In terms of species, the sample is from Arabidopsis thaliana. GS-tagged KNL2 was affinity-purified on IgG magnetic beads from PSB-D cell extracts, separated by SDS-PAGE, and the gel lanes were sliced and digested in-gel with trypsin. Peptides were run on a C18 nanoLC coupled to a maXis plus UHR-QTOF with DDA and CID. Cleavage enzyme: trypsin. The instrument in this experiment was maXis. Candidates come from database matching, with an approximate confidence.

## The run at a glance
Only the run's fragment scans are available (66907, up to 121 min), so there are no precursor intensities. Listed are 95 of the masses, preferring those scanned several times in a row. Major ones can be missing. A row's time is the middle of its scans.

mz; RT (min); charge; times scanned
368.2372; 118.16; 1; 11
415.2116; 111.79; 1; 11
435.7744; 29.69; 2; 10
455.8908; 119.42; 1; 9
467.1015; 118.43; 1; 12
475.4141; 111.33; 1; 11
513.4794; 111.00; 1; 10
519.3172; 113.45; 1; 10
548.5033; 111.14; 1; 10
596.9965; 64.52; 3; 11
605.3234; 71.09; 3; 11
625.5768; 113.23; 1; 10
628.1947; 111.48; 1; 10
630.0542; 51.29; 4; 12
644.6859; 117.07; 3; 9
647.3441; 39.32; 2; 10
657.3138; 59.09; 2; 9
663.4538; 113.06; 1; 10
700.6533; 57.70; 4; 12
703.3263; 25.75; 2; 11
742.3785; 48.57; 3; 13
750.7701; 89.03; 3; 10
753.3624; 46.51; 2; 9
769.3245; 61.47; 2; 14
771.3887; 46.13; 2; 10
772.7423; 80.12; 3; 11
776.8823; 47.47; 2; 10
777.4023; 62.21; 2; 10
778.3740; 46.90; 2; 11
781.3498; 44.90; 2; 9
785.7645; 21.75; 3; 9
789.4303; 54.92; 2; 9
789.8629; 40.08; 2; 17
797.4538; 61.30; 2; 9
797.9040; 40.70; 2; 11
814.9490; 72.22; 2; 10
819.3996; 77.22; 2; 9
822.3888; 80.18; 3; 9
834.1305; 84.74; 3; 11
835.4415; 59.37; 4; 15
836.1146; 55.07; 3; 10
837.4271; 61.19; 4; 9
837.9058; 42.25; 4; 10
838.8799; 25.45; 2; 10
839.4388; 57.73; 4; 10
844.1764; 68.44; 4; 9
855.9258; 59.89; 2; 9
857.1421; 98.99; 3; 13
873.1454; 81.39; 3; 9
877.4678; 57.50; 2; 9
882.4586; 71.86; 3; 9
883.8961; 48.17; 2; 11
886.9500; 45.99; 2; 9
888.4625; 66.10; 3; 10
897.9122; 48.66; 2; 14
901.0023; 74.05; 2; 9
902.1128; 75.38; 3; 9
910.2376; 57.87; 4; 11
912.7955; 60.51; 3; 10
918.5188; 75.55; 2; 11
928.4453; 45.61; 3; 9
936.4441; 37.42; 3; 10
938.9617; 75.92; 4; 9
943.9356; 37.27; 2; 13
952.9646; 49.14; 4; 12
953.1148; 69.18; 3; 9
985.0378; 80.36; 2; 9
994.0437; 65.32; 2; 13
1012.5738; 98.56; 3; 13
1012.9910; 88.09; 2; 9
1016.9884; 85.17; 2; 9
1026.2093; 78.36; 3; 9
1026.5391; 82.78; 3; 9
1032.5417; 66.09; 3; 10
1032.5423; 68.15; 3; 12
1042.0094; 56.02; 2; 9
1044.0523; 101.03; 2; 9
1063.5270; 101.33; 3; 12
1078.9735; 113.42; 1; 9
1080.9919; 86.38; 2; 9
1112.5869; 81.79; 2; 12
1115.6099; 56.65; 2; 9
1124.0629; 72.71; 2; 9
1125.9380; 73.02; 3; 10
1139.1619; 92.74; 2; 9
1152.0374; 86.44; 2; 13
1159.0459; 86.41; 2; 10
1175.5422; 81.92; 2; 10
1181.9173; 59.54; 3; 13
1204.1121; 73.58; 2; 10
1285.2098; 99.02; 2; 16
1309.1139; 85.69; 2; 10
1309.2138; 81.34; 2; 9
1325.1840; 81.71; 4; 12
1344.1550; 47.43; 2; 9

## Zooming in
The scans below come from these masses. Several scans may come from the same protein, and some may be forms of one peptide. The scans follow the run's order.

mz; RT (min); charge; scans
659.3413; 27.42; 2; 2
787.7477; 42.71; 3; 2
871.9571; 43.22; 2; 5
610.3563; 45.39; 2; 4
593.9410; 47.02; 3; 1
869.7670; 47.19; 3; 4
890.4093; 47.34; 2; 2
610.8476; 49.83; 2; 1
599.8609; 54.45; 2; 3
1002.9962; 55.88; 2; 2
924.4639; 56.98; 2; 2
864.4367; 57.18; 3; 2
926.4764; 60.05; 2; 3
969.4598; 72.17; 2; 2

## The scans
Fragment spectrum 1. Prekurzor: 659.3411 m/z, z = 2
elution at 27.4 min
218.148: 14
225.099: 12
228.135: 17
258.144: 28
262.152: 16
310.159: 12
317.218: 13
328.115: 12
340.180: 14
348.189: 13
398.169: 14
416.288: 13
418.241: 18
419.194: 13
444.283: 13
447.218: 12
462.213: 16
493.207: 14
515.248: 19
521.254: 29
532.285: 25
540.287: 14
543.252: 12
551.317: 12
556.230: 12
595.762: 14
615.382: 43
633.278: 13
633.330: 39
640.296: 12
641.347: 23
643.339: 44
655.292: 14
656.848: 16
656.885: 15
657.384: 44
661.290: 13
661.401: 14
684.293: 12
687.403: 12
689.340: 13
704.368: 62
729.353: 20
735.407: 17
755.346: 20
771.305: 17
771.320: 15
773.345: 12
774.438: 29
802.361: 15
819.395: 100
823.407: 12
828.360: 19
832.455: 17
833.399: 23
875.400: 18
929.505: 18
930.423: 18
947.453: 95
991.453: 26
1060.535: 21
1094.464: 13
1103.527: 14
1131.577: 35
Peak identities: 418.241 is y_4+; 532.285 is y_5+ +N; 633.330 is y_6+ +T; 704.368 is y_7+ +A; 819.395 is y_8+ +N(deam); 947.453 is y_9+ +Q; 1060.535 is y_10+ +L; 1131.577 is y_11+ +A; 258.144 is b_3+ +SVA; 802.361 is y_8-NH3+; 930.423 is y_9-NH3+
Proposed peptide: SVALQN(deam)ATNSGVR
Reliability: 99%
Other possibilities: none
Protein: Vacuolar protein sorting-associated protein 45 homolog (VPS45, O49048)

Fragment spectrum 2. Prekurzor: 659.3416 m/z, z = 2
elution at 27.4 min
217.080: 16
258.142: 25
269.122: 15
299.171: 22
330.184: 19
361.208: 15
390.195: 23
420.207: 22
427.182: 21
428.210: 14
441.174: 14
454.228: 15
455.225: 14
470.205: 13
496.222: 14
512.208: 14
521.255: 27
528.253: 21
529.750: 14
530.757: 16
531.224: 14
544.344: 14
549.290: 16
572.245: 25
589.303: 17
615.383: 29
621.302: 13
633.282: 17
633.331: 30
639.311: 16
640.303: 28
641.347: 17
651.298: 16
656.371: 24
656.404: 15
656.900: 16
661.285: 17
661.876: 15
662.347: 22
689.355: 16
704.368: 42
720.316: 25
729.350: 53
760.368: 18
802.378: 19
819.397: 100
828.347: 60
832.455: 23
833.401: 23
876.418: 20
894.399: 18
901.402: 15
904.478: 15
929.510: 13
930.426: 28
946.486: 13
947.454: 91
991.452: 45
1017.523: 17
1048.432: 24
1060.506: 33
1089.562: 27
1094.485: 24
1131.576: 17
The same precursor as scan 1 and at about the same time. Recurring here: scan 1's b_3+, y_6+, y_7+, y_8+, y_9+ and y_11+.
Peak identities: 633.331 is y_6+; 704.368 is y_7+ +A; 819.397 is y_8+ +N(deam); 947.454 is y_9+ +Q; 1131.576 is y_11+ +AL; 258.142 is b_3+ +SVA; 930.426 is y_9-NH3+
Proposed peptide: SVALQN(deam)ATNSGVR
Reliability: 99%
Other possibilities: none
Protein: Vacuolar protein sorting-associated protein 45 homolog (VPS45, O49048)

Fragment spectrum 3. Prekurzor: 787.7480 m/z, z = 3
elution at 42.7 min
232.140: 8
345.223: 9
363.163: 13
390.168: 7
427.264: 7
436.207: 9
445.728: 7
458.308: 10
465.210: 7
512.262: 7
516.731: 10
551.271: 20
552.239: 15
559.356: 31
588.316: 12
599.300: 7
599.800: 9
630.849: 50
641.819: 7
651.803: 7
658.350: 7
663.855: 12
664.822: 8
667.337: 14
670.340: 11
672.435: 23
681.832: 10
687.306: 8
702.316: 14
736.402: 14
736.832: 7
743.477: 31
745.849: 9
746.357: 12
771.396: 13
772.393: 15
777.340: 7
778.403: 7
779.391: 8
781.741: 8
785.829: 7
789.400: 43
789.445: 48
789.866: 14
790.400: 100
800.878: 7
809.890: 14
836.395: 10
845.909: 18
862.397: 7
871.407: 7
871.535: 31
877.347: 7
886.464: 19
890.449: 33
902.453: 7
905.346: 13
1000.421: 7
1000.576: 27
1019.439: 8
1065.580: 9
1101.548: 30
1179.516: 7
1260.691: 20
Peak identities: 232.140 is y_2+ +GR; 345.223 is y_3+ +I; 458.308 is y_4+ +I; 559.356 is y_5+ +T; 672.435 is y_6+ +I; 743.477 is y_7+ +A; 871.535 is y_8+ +Q; 1000.576 is y_9+ +E; 1260.691 is y_11+ +PY; 630.849 is y_11++; 736.402 is y_13++ +PN; 789.400 is b_7+; 890.449 is b_8+ +T; 445.728 is b_8++; 1101.548 is b_10+ +PN; 551.271 is b_10++; 599.800 is b_11++ +P; 745.849 is b_13++ +YE; 809.890 is b_14++ +Q; 427.264 is y_8-H2O++; 778.403 is y_14-NH3++; 771.396 is b_7-H2O+; 800.878 is b_14-H2O++; 836.395 is b_15-H2O++; 781.741 is precursor-H2O+++; 390.168 is int(PYE); 746.357 is b_13++ 13C
Proposed peptide: SLHHLSNTPNPYEQAITIIGR
Reliability: 99%
Other possibilities: none
Protein: E3 ubiquitin-protein ligase RGLG1 (RGLG1, Q9SS90)

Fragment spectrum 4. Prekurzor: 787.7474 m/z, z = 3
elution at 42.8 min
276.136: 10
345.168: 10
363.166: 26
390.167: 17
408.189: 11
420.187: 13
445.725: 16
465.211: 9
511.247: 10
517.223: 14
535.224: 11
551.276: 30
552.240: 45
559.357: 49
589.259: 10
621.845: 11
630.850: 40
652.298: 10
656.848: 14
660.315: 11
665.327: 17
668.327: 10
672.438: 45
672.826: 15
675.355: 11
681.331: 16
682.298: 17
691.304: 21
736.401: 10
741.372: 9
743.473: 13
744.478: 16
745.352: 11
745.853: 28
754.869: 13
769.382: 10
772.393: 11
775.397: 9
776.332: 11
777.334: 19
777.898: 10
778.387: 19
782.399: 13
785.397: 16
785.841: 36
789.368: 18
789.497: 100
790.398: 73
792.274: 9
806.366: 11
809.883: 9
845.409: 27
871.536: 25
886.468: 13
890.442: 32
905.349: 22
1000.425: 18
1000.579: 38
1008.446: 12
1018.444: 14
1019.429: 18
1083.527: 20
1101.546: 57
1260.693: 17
The same precursor as scan 3 and at about the same time. Recurring here: scan 3's y_5+, y_6+, y_7+, y_8+, y_9+, y_11+, y_11++ and y_13++.
Peak identities: 559.357 is y_5+; 672.438 is y_6+ +I; 743.473 is y_7+ +A; 871.536 is y_8+ +Q; 1000.579 is y_9+ +E; 1260.693 is y_11+ +PY; 630.850 is y_11++; 736.401 is y_13++ +PN; 675.355 is b_6+; 890.442 is b_8+ +NT; 445.725 is b_8++; 1101.546 is b_10+ +PN; 551.276 is b_10++; 681.331 is b_12++ +PY; 745.853 is b_13++ +E; 809.883 is b_14++ +Q; 845.409 is b_15++ +A; 621.845 is y_11-H2O++; 1083.527 is b_10-H2O+; 672.826 is b_12-NH3++; 390.167 is int(PYE); 589.259 is int(PYEQA)
Proposed peptide: SLHHLSNTPNPYEQAITIIGR
Reliability: 90%
Other possibilities: none
Protein: E3 ubiquitin-protein ligase RGLG1 (RGLG1, Q9SS90)

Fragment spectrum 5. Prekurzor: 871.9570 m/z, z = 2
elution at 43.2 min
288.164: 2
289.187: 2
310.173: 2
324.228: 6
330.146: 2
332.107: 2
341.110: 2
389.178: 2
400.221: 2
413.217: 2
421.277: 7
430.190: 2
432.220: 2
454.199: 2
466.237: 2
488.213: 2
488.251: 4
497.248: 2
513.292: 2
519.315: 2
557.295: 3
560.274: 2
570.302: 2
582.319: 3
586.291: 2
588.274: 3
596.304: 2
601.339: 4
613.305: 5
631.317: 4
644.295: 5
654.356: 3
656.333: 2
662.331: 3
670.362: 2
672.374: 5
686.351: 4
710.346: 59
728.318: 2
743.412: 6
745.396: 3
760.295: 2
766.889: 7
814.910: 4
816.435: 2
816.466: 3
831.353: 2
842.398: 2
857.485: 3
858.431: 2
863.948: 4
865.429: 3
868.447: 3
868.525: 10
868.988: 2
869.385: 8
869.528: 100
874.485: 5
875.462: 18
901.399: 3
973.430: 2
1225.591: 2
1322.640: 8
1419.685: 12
Peak identities: 901.399 is y_9+; 1225.591 is y_12+ +PVQ; 1322.640 is y_13+ +P; 1419.685 is y_14+ +P; 710.346 is y_14++; 766.889 is y_15++ +L; 324.228 is b_3+ +IPL; 421.277 is b_4+ +P
Proposed peptide: IPLPPPVQSGSSFSSSR
Reliability: 90%
Other possibilities: none
Protein: E3 ubiquitin-protein ligase RGLG1 (RGLG1, Q9SS90)

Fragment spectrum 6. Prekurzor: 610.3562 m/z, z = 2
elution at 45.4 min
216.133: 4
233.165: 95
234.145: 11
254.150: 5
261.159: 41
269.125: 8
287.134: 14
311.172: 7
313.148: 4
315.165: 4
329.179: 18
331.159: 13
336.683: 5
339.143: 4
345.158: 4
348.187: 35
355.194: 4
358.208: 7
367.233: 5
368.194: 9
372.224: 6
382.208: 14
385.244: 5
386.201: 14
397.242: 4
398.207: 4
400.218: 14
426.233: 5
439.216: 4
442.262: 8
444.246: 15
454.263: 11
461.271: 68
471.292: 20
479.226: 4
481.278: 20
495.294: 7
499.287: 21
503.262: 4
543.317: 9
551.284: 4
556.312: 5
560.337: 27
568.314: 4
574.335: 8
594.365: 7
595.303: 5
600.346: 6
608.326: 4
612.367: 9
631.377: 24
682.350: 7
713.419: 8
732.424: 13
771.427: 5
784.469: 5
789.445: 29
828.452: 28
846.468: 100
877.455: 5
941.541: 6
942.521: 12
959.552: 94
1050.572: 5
Peak identities: 234.145 is y_2+ +SK; 348.187 is y_3+ +N; 461.271 is y_4+ +L; 560.337 is y_5+ +V; 631.377 is y_6+ +A; 732.424 is y_7+ +T; 789.445 is y_8+ +G; 846.468 is y_9+ +G; 959.552 is y_10+ +L; 261.159 is b_2+ +FI; 216.133 is y_2-H2O+; 331.159 is y_3-NH3+; 444.246 is y_4-NH3+; 543.317 is y_5-NH3+; 828.452 is y_9-H2O+; 941.541 is y_10-H2O+; 942.521 is y_10-NH3+; 233.165 is a_2+; 287.134 is int(GGTA); 315.165 is int(LNS); 329.179 is int(LGGT); 385.244 is int(TAVL)
Proposed peptide: FILGGTAVLNSK
Reliability: 99%
Other possibilities: none
Protein: Vacuolar protein sorting-associated protein 45 homolog (VPS45, O49048)

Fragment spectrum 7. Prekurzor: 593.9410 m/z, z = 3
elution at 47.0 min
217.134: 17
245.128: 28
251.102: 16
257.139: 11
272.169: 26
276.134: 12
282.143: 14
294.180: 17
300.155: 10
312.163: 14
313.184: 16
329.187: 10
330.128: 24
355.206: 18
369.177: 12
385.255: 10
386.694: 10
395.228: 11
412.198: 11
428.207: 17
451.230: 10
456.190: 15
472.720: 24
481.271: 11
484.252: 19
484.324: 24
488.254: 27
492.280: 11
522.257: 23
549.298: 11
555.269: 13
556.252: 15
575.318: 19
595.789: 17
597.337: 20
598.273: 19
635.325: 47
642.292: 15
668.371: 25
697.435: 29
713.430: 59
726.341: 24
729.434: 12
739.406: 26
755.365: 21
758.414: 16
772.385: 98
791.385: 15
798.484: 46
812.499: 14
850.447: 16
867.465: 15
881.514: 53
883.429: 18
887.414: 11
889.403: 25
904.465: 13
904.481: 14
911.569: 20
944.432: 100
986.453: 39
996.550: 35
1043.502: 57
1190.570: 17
Peak identities: 488.254 is y_4+; 635.325 is y_5+ +F; 772.385 is y_6+ +H; 386.694 is y_6++; 887.414 is y_7+ +D; 944.432 is y_8+ +G; 472.720 is y_8++; 1043.502 is y_9+ +V; 522.257 is y_9++; 1190.570 is y_10+ +F; 595.789 is y_10++; 330.128 is b_3+ +DVD; 755.365 is y_6-NH3+
Proposed peptide: DVDYPFVGDHFQQGR
Reliability: 99%
Other possibilities: none
Protein: Vacuolar protein sorting-associated protein 45 homolog (VPS45, O49048)

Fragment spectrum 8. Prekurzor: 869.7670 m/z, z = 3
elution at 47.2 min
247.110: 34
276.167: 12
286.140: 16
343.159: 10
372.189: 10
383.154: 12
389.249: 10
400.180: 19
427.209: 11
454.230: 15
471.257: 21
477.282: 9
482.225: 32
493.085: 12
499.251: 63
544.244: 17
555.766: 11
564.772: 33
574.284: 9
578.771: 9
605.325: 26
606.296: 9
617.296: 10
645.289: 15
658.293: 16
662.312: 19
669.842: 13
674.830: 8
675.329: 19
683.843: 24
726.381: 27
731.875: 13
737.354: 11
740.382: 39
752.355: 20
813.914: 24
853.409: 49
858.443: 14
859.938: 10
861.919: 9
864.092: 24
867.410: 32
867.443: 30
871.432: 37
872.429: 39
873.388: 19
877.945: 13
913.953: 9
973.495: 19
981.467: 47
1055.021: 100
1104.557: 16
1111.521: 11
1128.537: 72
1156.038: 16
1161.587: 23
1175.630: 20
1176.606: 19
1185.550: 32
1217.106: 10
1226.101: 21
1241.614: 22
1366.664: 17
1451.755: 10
Peak identities: 276.167 is y_2+ +TR; 389.249 is y_3+ +I; 605.325 is y_5+ +ES; 752.355 is y_6+ +M(ox); 853.409 is y_7+ +T; 427.209 is y_7++; 981.467 is y_8+ +Q; 1128.537 is y_9+ +F; 564.772 is y_9++; 1241.614 is y_10+ +L; 1451.755 is y_12+ +PL; 726.381 is y_12++; 973.495 is y_16++; 1055.021 is y_17++ +Y; 1104.557 is y_18++ +V; 1161.587 is y_19++ +N; 1226.101 is y_20++ +E; 286.140 is b_3+ +GVE; 400.180 is b_4+ +N; 499.251 is b_5+ +V; 662.312 is b_6+ +Y; 578.771 is b_10++; 1366.664 is b_12+ +PL; 683.843 is b_12++; 740.382 is b_13++ +L; 813.914 is b_14++ +F; 877.945 is b_15++ +Q; 1217.106 is b_21++; 1111.521 is y_9-NH3+; 555.766 is y_9-H2O++; 913.953 is y_15-H2O++; 383.154 is b_4-NH3+; 482.225 is b_5-NH3+; 645.289 is b_6-NH3+; 674.830 is b_12-H2O++; 675.329 is b_12-NH3++; 731.875 is b_13-NH3++; 372.189 is a_4+; 471.257 is a_5+; 864.092 is precursor-NH3+++; 343.159 is int(VEN)
Proposed peptide: GVENVYTQHQPLLFQTM(ox)ESITR
Reliability: 99%
Other possibilities: none
Protein: Vacuolar protein sorting-associated protein 45 homolog (VPS45, O49048)

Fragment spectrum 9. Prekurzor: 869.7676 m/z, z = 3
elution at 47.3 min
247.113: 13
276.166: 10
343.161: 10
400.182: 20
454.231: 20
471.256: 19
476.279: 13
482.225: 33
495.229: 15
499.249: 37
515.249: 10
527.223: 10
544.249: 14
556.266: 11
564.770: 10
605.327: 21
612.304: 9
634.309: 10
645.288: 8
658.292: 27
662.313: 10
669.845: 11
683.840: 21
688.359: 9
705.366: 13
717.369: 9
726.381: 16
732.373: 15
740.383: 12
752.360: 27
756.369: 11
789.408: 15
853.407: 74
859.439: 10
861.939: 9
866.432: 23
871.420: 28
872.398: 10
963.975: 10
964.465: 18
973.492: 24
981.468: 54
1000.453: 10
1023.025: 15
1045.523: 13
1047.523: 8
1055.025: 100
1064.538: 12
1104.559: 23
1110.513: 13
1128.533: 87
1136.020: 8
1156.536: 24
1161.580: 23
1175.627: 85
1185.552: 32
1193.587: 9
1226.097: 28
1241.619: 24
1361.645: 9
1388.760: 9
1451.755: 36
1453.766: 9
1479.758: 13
The same precursor as scan 8 and at about the same time. The peaks in common include that scan's y_10+, y_12+, y_12++, y_16++, y_17++, y_18++, y_19++ and y_20++.
Peak identities: 276.166 is y_2+ +TR; 476.279 is y_4+ +SI; 605.327 is y_5+ +E; 752.360 is y_6+ +M(ox); 853.407 is y_7+ +T; 981.468 is y_8+ +Q; 1128.533 is y_9+ +F; 564.770 is y_9++; 1241.619 is y_10+ +L; 1451.755 is y_12+ +PL; 726.381 is y_12++; 973.492 is y_16++; 1055.025 is y_17++ +Y; 1104.559 is y_18++ +V; 1161.580 is y_19++ +N; 1226.097 is y_20++ +E; 400.182 is b_4+; 499.249 is b_5+ +V; 662.313 is b_6+ +Y; 1156.536 is b_10+; 683.840 is b_12++ +PL; 1479.758 is b_13+ +L; 740.383 is b_13++; 688.359 is y_6-CH4SO+; 789.408 is y_7-CH4SO+; 1064.538 is y_9-CH4SO+; 612.304 is y_10-H2O++; 717.369 is y_12-H2O++; 1023.025 is y_17-CH4SO++; 482.225 is b_5-NH3+; 645.288 is b_6-NH3+; 471.256 is a_5+; 343.161 is int(VEN); 495.229 is int(TQHQ)
Proposed peptide: GVENVYTQHQPLLFQTM(ox)ESITR
Reliability: 99%
Other possibilities: none
Protein: Vacuolar protein sorting-associated protein 45 homolog (VPS45, O49048)

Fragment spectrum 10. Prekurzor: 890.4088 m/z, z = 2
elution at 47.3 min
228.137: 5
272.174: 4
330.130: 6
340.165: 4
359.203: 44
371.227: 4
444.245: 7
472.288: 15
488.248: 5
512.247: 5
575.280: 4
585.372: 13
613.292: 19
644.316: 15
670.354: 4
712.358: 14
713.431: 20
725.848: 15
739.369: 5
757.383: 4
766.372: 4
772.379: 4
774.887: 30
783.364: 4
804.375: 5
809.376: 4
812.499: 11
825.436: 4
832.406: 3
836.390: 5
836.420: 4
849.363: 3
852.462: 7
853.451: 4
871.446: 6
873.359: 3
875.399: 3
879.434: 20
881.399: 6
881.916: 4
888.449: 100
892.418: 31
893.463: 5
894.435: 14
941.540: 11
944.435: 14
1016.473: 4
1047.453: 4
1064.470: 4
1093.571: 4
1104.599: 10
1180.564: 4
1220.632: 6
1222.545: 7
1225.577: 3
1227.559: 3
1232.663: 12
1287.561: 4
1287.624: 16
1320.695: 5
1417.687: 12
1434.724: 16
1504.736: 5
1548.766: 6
The same neutral mass as scan 7, at another charge and at about the same time. The peaks in common include scan 7's b_3+, y_6+ and y_8+.
Peak identities: 772.379 is y_6+; 944.435 is y_8+ +GD; 1287.624 is y_11+ +PFV; 644.316 is y_11++; 725.848 is y_12++ +Y; 783.364 is y_13++ +D; 330.130 is b_3+ +DVD; 836.390 is b_7+; 875.399 is b_8-H2O+; 881.399 is precursor-H2O++
Proposed peptide: DVDYPFVGDHFQQGR
Reliability: 75%
Other possibilities: none
Protein: Vacuolar protein sorting-associated protein 45 homolog (VPS45, O49048), if the peptide is right

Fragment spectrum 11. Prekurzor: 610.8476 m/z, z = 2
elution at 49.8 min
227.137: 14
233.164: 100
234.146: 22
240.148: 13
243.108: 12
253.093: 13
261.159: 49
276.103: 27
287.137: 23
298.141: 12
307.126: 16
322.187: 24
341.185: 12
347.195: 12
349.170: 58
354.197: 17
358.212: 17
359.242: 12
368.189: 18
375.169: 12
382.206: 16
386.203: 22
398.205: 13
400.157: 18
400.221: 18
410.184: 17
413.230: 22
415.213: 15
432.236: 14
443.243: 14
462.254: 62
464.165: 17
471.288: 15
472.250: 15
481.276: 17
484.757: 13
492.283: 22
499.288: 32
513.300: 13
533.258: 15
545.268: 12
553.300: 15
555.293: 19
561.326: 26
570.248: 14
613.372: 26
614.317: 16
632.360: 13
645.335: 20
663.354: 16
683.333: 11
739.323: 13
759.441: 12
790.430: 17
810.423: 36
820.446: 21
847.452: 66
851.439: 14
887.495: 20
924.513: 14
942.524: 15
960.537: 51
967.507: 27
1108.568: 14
Relative to scan 6, this peptide measures about 0.98 Da heavier. The peaks in common include scan 6's b_2+ and y_2+. Shifted by that mass: scan 6's y_3+ to 349.170, y_4+ to 462.254, y_5+ to 561.326, y_6+ to 632.360, y_8+ to 790.430.
Peak identities: 234.146 is y_2+ +SK; 349.170 is y_3+ +N(deam); 462.254 is y_4+ +L; 561.326 is y_5+ +V; 632.360 is y_6+ +A; 790.430 is y_8+ +GT; 847.452 is y_9+ +G; 960.537 is y_10+ +L; 261.159 is b_2+ +FI; 759.441 is b_8+; 942.524 is y_10-H2O+; 233.164 is a_2+; 287.137 is int(GGTA)
Proposed peptide: FILGGTAVLN(deam)SK
Reliability: 98%
Other possibilities: none
Protein: Vacuolar protein sorting-associated protein 45 homolog (VPS45, O49048)

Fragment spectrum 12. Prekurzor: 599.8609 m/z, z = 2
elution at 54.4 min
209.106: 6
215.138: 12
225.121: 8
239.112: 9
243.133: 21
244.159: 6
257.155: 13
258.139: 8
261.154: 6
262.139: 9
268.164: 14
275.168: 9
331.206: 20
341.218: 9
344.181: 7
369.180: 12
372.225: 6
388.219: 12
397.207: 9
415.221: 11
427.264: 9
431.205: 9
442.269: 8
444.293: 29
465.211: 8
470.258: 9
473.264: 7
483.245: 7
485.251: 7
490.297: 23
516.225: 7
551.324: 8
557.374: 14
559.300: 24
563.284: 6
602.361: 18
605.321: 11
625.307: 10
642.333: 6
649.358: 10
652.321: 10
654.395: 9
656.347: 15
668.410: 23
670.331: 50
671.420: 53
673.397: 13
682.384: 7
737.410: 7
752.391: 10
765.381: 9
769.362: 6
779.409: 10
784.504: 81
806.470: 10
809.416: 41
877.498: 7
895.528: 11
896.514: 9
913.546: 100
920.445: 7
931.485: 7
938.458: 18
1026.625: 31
Peak identities: 331.206 is y_3+ +GVR; 444.293 is y_4+ +L; 557.374 is y_5+ +L; 671.420 is y_6+ +N; 784.504 is y_7+ +L; 913.546 is y_8+ +E; 1026.625 is y_9+ +I; 415.221 is b_4+; 642.333 is b_6+ +LN; 427.264 is y_4-NH3+; 654.395 is y_6-NH3+; 895.528 is y_8-H2O+; 896.514 is y_8-NH3+; 268.164 is b_3-H2O+; 397.207 is b_4-H2O+; 625.307 is b_6-NH3+; 737.410 is b_7-H2O+; 215.138 is int(TI); 243.133 is int(IE); 341.218 is int(LNL); 344.181 is int(TIE); 470.258 is int(IELN)
Proposed peptide: ATIELNLLGVR
Reliability: 99%
Other possibilities: none
Protein: E3 ubiquitin-protein ligase RGLG1 (RGLG1, Q9SS90)

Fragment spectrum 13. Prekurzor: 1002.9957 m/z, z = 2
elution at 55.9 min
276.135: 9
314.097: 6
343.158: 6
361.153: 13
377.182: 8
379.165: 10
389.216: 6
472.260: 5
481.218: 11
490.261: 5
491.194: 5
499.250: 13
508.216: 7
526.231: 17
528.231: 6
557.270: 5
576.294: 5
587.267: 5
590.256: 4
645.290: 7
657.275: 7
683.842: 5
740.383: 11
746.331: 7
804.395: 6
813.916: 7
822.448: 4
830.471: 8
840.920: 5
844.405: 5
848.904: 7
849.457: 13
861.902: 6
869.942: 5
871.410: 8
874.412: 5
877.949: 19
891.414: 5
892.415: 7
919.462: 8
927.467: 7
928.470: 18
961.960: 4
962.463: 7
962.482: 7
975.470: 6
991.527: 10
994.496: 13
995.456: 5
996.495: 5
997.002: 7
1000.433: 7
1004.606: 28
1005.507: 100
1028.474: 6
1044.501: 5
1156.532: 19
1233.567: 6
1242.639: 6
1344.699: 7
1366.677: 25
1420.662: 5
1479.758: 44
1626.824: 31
Relative to scan 8, the neutral mass is about 602.30 Da lighter. Recurring here: that scan's b_5+, b_12+, b_12++, b_13++, b_14++ and b_15++. Moved by the same mass: scan 8's y_8+ to 379.165 (y_3+ here), y_9+ to 526.231 (y_4+ here), y_12+ to 849.457 (y_7+ here).
Peak identities: 379.165 is y_3+ +QTM; 526.231 is y_4+ +F; 849.457 is y_7+ +PLL; 1242.639 is y_10+ +QHQ; 499.250 is b_5+; 891.414 is b_8+ +YTQ; 1028.474 is b_9+ +H; 1156.532 is b_10+ +Q; 1366.677 is b_12+ +PL; 683.842 is b_12++; 1479.758 is b_13+ +L; 740.383 is b_13++; 1626.824 is b_14+ +F; 813.916 is b_14++; 877.949 is b_15++ +Q; 928.470 is b_16++ +T; 361.153 is y_3-H2O+; 508.216 is y_4-H2O+; 645.290 is b_6-NH3+; 746.331 is b_7-NH3+; 919.462 is b_16-H2O++; 994.496 is precursor-NH3++; 276.135 is int(FQ); 343.158 is int(VEN); 377.182 is int(NVY); 389.216 is int(LFQ)
Proposed peptide: GVENVYTQHQPLLFQTM
Reliability: 99%
Other possibilities: none
Protein: Vacuolar protein sorting-associated protein 45 homolog (VPS45, O49048)

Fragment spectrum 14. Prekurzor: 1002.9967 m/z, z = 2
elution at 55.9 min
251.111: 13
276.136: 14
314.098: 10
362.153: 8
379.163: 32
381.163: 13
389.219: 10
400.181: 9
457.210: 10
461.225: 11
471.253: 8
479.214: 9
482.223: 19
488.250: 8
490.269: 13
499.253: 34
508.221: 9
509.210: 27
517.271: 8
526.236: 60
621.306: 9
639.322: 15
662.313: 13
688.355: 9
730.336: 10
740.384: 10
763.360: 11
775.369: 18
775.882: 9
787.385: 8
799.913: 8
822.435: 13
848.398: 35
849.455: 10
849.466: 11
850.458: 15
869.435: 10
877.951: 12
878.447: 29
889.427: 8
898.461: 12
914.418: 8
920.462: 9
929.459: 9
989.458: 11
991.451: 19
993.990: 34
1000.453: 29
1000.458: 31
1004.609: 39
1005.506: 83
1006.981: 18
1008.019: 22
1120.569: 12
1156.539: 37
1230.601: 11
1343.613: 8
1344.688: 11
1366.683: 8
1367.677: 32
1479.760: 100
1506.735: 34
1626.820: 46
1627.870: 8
The same precursor as scan 13 and at about the same time. Shared peaks include that scan's b_12+, b_13+, b_13++, b_14+, b_15++, y_3+, y_4+ and y_7+.
Peak identities: 251.111 is y_2+ +TM; 379.163 is y_3+ +Q; 526.236 is y_4+ +F; 639.322 is y_5+ +L; 849.455 is y_7+ +PL; 1506.735 is y_12+; 400.181 is b_4+; 499.253 is b_5+ +V; 662.313 is b_6+ +Y; 763.360 is b_7+ +T; 1156.539 is b_10+ +QHQ; 1366.683 is b_12+ +PL; 1479.760 is b_13+ +L; 740.384 is b_13++; 1626.820 is b_14+ +F; 877.951 is b_15++ +Q; 508.221 is y_4-H2O+; 509.210 is y_4-NH3+; 621.306 is y_5-H2O+; 482.223 is b_5-NH3+; 869.435 is b_15-NH3++; 471.253 is a_5+; 993.990 is precursor-H2O++; 276.136 is int(FQ); 389.219 is int(LFQ); 490.269 is int(LFQT)
Proposed peptide: GVENVYTQHQPLLFQTM
Reliability: 99%
Other possibilities: none
Protein: Vacuolar protein sorting-associated protein 45 homolog (VPS45, O49048)

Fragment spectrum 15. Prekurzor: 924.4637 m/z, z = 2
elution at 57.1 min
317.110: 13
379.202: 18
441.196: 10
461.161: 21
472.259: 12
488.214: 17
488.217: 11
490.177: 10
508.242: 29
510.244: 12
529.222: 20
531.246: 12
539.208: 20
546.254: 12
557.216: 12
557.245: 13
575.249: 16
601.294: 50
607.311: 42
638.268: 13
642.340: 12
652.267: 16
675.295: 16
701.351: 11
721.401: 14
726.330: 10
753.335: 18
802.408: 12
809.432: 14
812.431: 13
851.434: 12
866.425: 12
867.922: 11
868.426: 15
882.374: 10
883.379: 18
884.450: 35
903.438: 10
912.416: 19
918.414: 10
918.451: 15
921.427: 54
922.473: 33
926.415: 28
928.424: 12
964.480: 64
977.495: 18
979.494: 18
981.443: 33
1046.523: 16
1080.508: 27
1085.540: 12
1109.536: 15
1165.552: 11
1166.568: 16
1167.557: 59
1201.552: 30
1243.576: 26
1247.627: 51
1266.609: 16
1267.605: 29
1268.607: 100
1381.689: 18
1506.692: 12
Peak identities: 607.311 is y_5+; 964.480 is y_8+ +PPY; 1247.627 is y_11+ +PSV; 867.922 is y_15++; 472.259 is b_4+; 601.294 is b_5+ +E; 884.450 is b_8+ +PSV; 753.335 is y_6-NH3+; 1046.523 is y_9-NH3+; 1506.692 is y_13-NH3+; 866.425 is b_8-H2O+; 488.214 is int(PNFE); 868.426 is y_15++ 13C
Proposed peptide: IPNFEPSVPPYPFESK
Reliability: 90%
Other possibilities: none
Protein: E3 ubiquitin-protein ligase RGLG1 (RGLG1, Q9SS90)

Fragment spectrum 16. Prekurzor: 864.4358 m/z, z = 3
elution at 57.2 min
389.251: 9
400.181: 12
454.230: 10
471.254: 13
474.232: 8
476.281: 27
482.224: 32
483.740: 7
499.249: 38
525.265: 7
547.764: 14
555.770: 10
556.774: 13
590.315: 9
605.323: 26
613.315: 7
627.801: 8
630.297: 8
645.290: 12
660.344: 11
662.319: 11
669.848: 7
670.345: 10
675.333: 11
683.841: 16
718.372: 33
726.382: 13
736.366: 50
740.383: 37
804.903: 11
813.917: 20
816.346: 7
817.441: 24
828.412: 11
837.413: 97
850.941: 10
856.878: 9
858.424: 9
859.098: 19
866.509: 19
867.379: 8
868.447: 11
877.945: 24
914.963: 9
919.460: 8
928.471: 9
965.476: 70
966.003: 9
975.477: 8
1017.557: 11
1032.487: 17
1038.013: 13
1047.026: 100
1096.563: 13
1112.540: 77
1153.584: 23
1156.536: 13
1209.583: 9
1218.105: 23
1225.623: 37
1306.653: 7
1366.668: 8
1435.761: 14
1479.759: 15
Against scan 8, the neutral mass is about 15.99 Da lighter. Shared peaks include scan 8's b_6+, b_12+, b_12++, b_13++, b_14++, b_15++, y_3+ and y_5+. Moved by the same mass, divided by the ion's charge: scan 8's y_6+ to 736.366, y_7+ to 837.413, y_8+ to 965.476, y_9+ to 1112.540, y_9++ to 556.774.
Peak identities: 389.251 is y_3+ +ITR; 476.281 is y_4+ +S; 605.323 is y_5+ +E; 736.366 is y_6+ +M; 837.413 is y_7+ +T; 965.476 is y_8+ +Q; 1112.540 is y_9+ +F; 556.774 is y_9++; 1225.623 is y_10+ +L; 613.315 is y_10++; 1435.761 is y_12+ +PL; 850.941 is y_14++ +HQ; 914.963 is y_15++ +Q; 1047.026 is y_17++ +YT; 1096.563 is y_18++ +V; 1153.584 is y_19++ +N; 1218.105 is y_20++ +E; 400.181 is b_4+; 499.249 is b_5+ +V; 662.319 is b_6+ +Y; 1156.536 is b_10+; 1366.668 is b_12+ +PL; 683.841 is b_12++; 1479.759 is b_13+ +L; 740.383 is b_13++; 813.917 is b_14++ +F; 877.945 is b_15++ +Q; 928.471 is b_16++ +T; 474.232 is y_8-H2O++; 547.764 is y_9-H2O++; 1038.013 is y_17-H2O++; 1209.583 is y_20-NH3++; 482.224 is b_5-NH3+; 645.290 is b_6-NH3+; 675.333 is b_12-NH3++; 919.460 is b_16-H2O++; 471.254 is a_5+; 858.424 is precursor-H2O+++
Proposed peptide: GVENVYTQHQPLLFQTMESITR
Reliability: 99%
Other possibilities: none
Protein: Vacuolar protein sorting-associated protein 45 homolog (VPS45, O49048)
Another precursor seems to contribute: VVAESDGGEQLSTVSITVVGASGDLAK, charge 3, m/z 863.78; its peaks: 590.315 is y_6+; 718.372 is y_8+; 817.441 is y_9+; 1017.557 is y_11+

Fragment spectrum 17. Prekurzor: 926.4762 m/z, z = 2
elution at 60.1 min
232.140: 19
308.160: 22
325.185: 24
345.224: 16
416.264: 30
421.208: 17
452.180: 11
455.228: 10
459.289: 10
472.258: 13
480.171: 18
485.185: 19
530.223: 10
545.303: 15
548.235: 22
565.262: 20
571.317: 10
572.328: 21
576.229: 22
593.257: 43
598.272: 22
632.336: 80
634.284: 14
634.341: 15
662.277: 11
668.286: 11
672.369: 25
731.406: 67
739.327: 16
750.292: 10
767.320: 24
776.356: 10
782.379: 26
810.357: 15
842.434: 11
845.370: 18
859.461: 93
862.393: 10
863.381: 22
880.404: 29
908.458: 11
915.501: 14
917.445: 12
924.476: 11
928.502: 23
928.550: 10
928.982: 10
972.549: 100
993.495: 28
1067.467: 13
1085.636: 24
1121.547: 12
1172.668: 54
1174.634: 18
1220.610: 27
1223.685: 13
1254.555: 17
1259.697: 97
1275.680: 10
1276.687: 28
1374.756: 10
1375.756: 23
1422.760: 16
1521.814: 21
Peak identities: 232.140 is y_2+ +GR; 345.224 is y_3+ +L; 416.264 is y_4+ +A; 545.303 is y_5+ +E; 632.336 is y_6+ +S; 731.406 is y_7+ +V; 859.461 is y_8+ +Q; 972.549 is y_9+ +L; 1085.636 is y_10+ +L; 1172.668 is y_11+ +S; 1259.697 is y_12+ +S; 1422.760 is y_13+ +Y; 593.257 is b_5+; 767.320 is b_7+ +SS; 880.404 is b_8+ +L; 993.495 is b_9+ +L; 1121.547 is b_10+ +Q; 1220.610 is b_11+ +V; 842.434 is y_8-NH3+; 576.229 is b_5-NH3+; 662.277 is b_6-H2O+; 750.292 is b_7-NH3+; 862.393 is b_8-H2O+; 863.381 is b_8-NH3+; 565.262 is a_5+; 739.327 is a_7+; 452.180 is int(NYSS); 480.171 is int(SDNY)
Proposed peptide: ISDNYSSLLQVSEALGR
Reliability: 99%
Other possibilities: none
Protein: E3 ubiquitin-protein ligase RGLG1 (RGLG1, Q9SS90)

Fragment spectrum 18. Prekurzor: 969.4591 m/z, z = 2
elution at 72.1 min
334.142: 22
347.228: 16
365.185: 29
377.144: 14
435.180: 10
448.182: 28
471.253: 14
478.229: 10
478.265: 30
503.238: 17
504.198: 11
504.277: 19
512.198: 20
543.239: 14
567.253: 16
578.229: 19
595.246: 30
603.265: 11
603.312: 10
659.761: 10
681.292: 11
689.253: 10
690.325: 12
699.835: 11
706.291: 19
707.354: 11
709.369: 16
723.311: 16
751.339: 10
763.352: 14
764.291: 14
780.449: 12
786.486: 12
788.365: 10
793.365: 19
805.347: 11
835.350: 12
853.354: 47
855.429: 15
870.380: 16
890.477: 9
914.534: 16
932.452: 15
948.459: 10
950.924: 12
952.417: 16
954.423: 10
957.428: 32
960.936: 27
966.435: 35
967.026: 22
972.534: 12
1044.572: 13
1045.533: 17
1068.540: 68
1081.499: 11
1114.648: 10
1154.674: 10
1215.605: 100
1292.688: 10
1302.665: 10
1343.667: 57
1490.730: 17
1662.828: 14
Peak identities: 365.185 is y_3+ +M(ox)AK; 478.265 is y_4+ +I; 855.429 is y_7+ +FTE; 1068.540 is y_9+ +VN; 1215.605 is y_10+ +F; 1343.667 is y_11+ +Q; 1490.730 is y_12+ +F; 334.142 is b_3+ +AFD; 448.182 is b_4+ +N; 595.246 is b_5+ +F; 723.311 is b_6+ +Q; 870.380 is b_7+ +F; 578.229 is b_5-NH3+; 706.291 is b_6-NH3+; 853.354 is b_7-NH3+; 952.417 is b_8-NH3+; 567.253 is a_5+; 960.936 is precursor-NH3++; 377.144 is int(FDN)
Proposed peptide: AFDNFQFVNFTEIM(ox)AK
Reliability: 80%
Other possibilities: AFDNFQFVNFTEIMSK, 10%
The fragments do not clearly separate these candidates.

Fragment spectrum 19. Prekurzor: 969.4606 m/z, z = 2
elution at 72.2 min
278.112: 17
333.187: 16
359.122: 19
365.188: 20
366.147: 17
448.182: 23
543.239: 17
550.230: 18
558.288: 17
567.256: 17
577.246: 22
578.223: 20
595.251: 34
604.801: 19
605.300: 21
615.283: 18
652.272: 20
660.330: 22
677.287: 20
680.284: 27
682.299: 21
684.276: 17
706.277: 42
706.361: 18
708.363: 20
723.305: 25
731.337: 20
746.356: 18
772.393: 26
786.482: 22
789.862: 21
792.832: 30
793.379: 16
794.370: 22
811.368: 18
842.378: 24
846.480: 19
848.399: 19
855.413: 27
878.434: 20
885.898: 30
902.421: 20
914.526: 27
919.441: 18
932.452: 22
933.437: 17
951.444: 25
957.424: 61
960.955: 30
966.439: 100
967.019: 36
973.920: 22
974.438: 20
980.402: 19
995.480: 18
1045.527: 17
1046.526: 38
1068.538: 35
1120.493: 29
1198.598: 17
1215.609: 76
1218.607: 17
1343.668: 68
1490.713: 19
Peak identities: 365.188 is y_3+ +M(ox)AK; 708.363 is y_6+ +TEI; 855.413 is y_7+ +F; 1068.538 is y_9+ +VN; 1215.609 is y_10+ +F; 1343.668 is y_11+ +Q; 1490.713 is y_12+ +F; 448.182 is b_4+; 595.251 is b_5+ +F; 723.305 is b_6+ +Q; 1198.598 is y_10-NH3+; 794.370 is y_13-NH3++; 577.246 is b_5-H2O+; 578.223 is b_5-NH3+; 706.277 is b_6-NH3+; 951.444 is b_8-H2O+; 567.256 is a_5+; 960.955 is precursor-NH3++
Proposed peptide: AFDNFQFVNFTEIM(ox)AK
Reliability: 70%
Other possibilities: AFDNFQFVNFTEIMSK, 5%
The fragments do not clearly separate these candidates.

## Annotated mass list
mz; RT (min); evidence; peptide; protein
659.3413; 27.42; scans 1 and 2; SVALQN(deam)ATNSGVR; VPS45
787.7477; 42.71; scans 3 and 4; SLHHLSNTPNPYEQAITIIGR; RGLG1
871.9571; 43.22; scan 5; IPLPPPVQSGSSFSSSR; RGLG1
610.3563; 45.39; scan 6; FILGGTAVLNSK; VPS45
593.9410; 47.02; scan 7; DVDYPFVGDHFQQGR; VPS45
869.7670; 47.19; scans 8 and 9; GVENVYTQHQPLLFQTM(ox)ESITR; VPS45
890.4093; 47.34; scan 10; DVDYPFVGDHFQQGR (uncertain); VPS45, if the peptide is right
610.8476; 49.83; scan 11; FILGGTAVLN(deam)SK; VPS45
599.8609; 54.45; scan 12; ATIELNLLGVR; RGLG1
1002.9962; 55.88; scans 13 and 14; GVENVYTQHQPLLFQTM; VPS45
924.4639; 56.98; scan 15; IPNFEPSVPPYPFESK; RGLG1
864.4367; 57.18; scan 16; GVENVYTQHQPLLFQTMESITR; VPS45
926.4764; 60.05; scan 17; ISDNYSSLLQVSEALGR; RGLG1
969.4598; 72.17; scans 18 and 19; AFDNFQFVNFTEIM(ox)AK (uncertain); -

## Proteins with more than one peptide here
- Scans 1, 2, 6, 7, 8, 9, 11, 13, 14 and 16: 5 peptides of Vacuolar protein sorting-associated protein 45 homolog (VPS45, O49048). These scans cover residues 466-487, 492-506 and 525-549 of its 569 residues. Scan 10 may belong here too.
- Scans 3, 4, 5, 12, 15 and 17: 5 peptides of E3 ubiquitin-protein ligase RGLG1 (RGLG1, Q9SS90). These scans cover residues 133-149, 179-199, 385-395 and 403-435 of its 489 residues.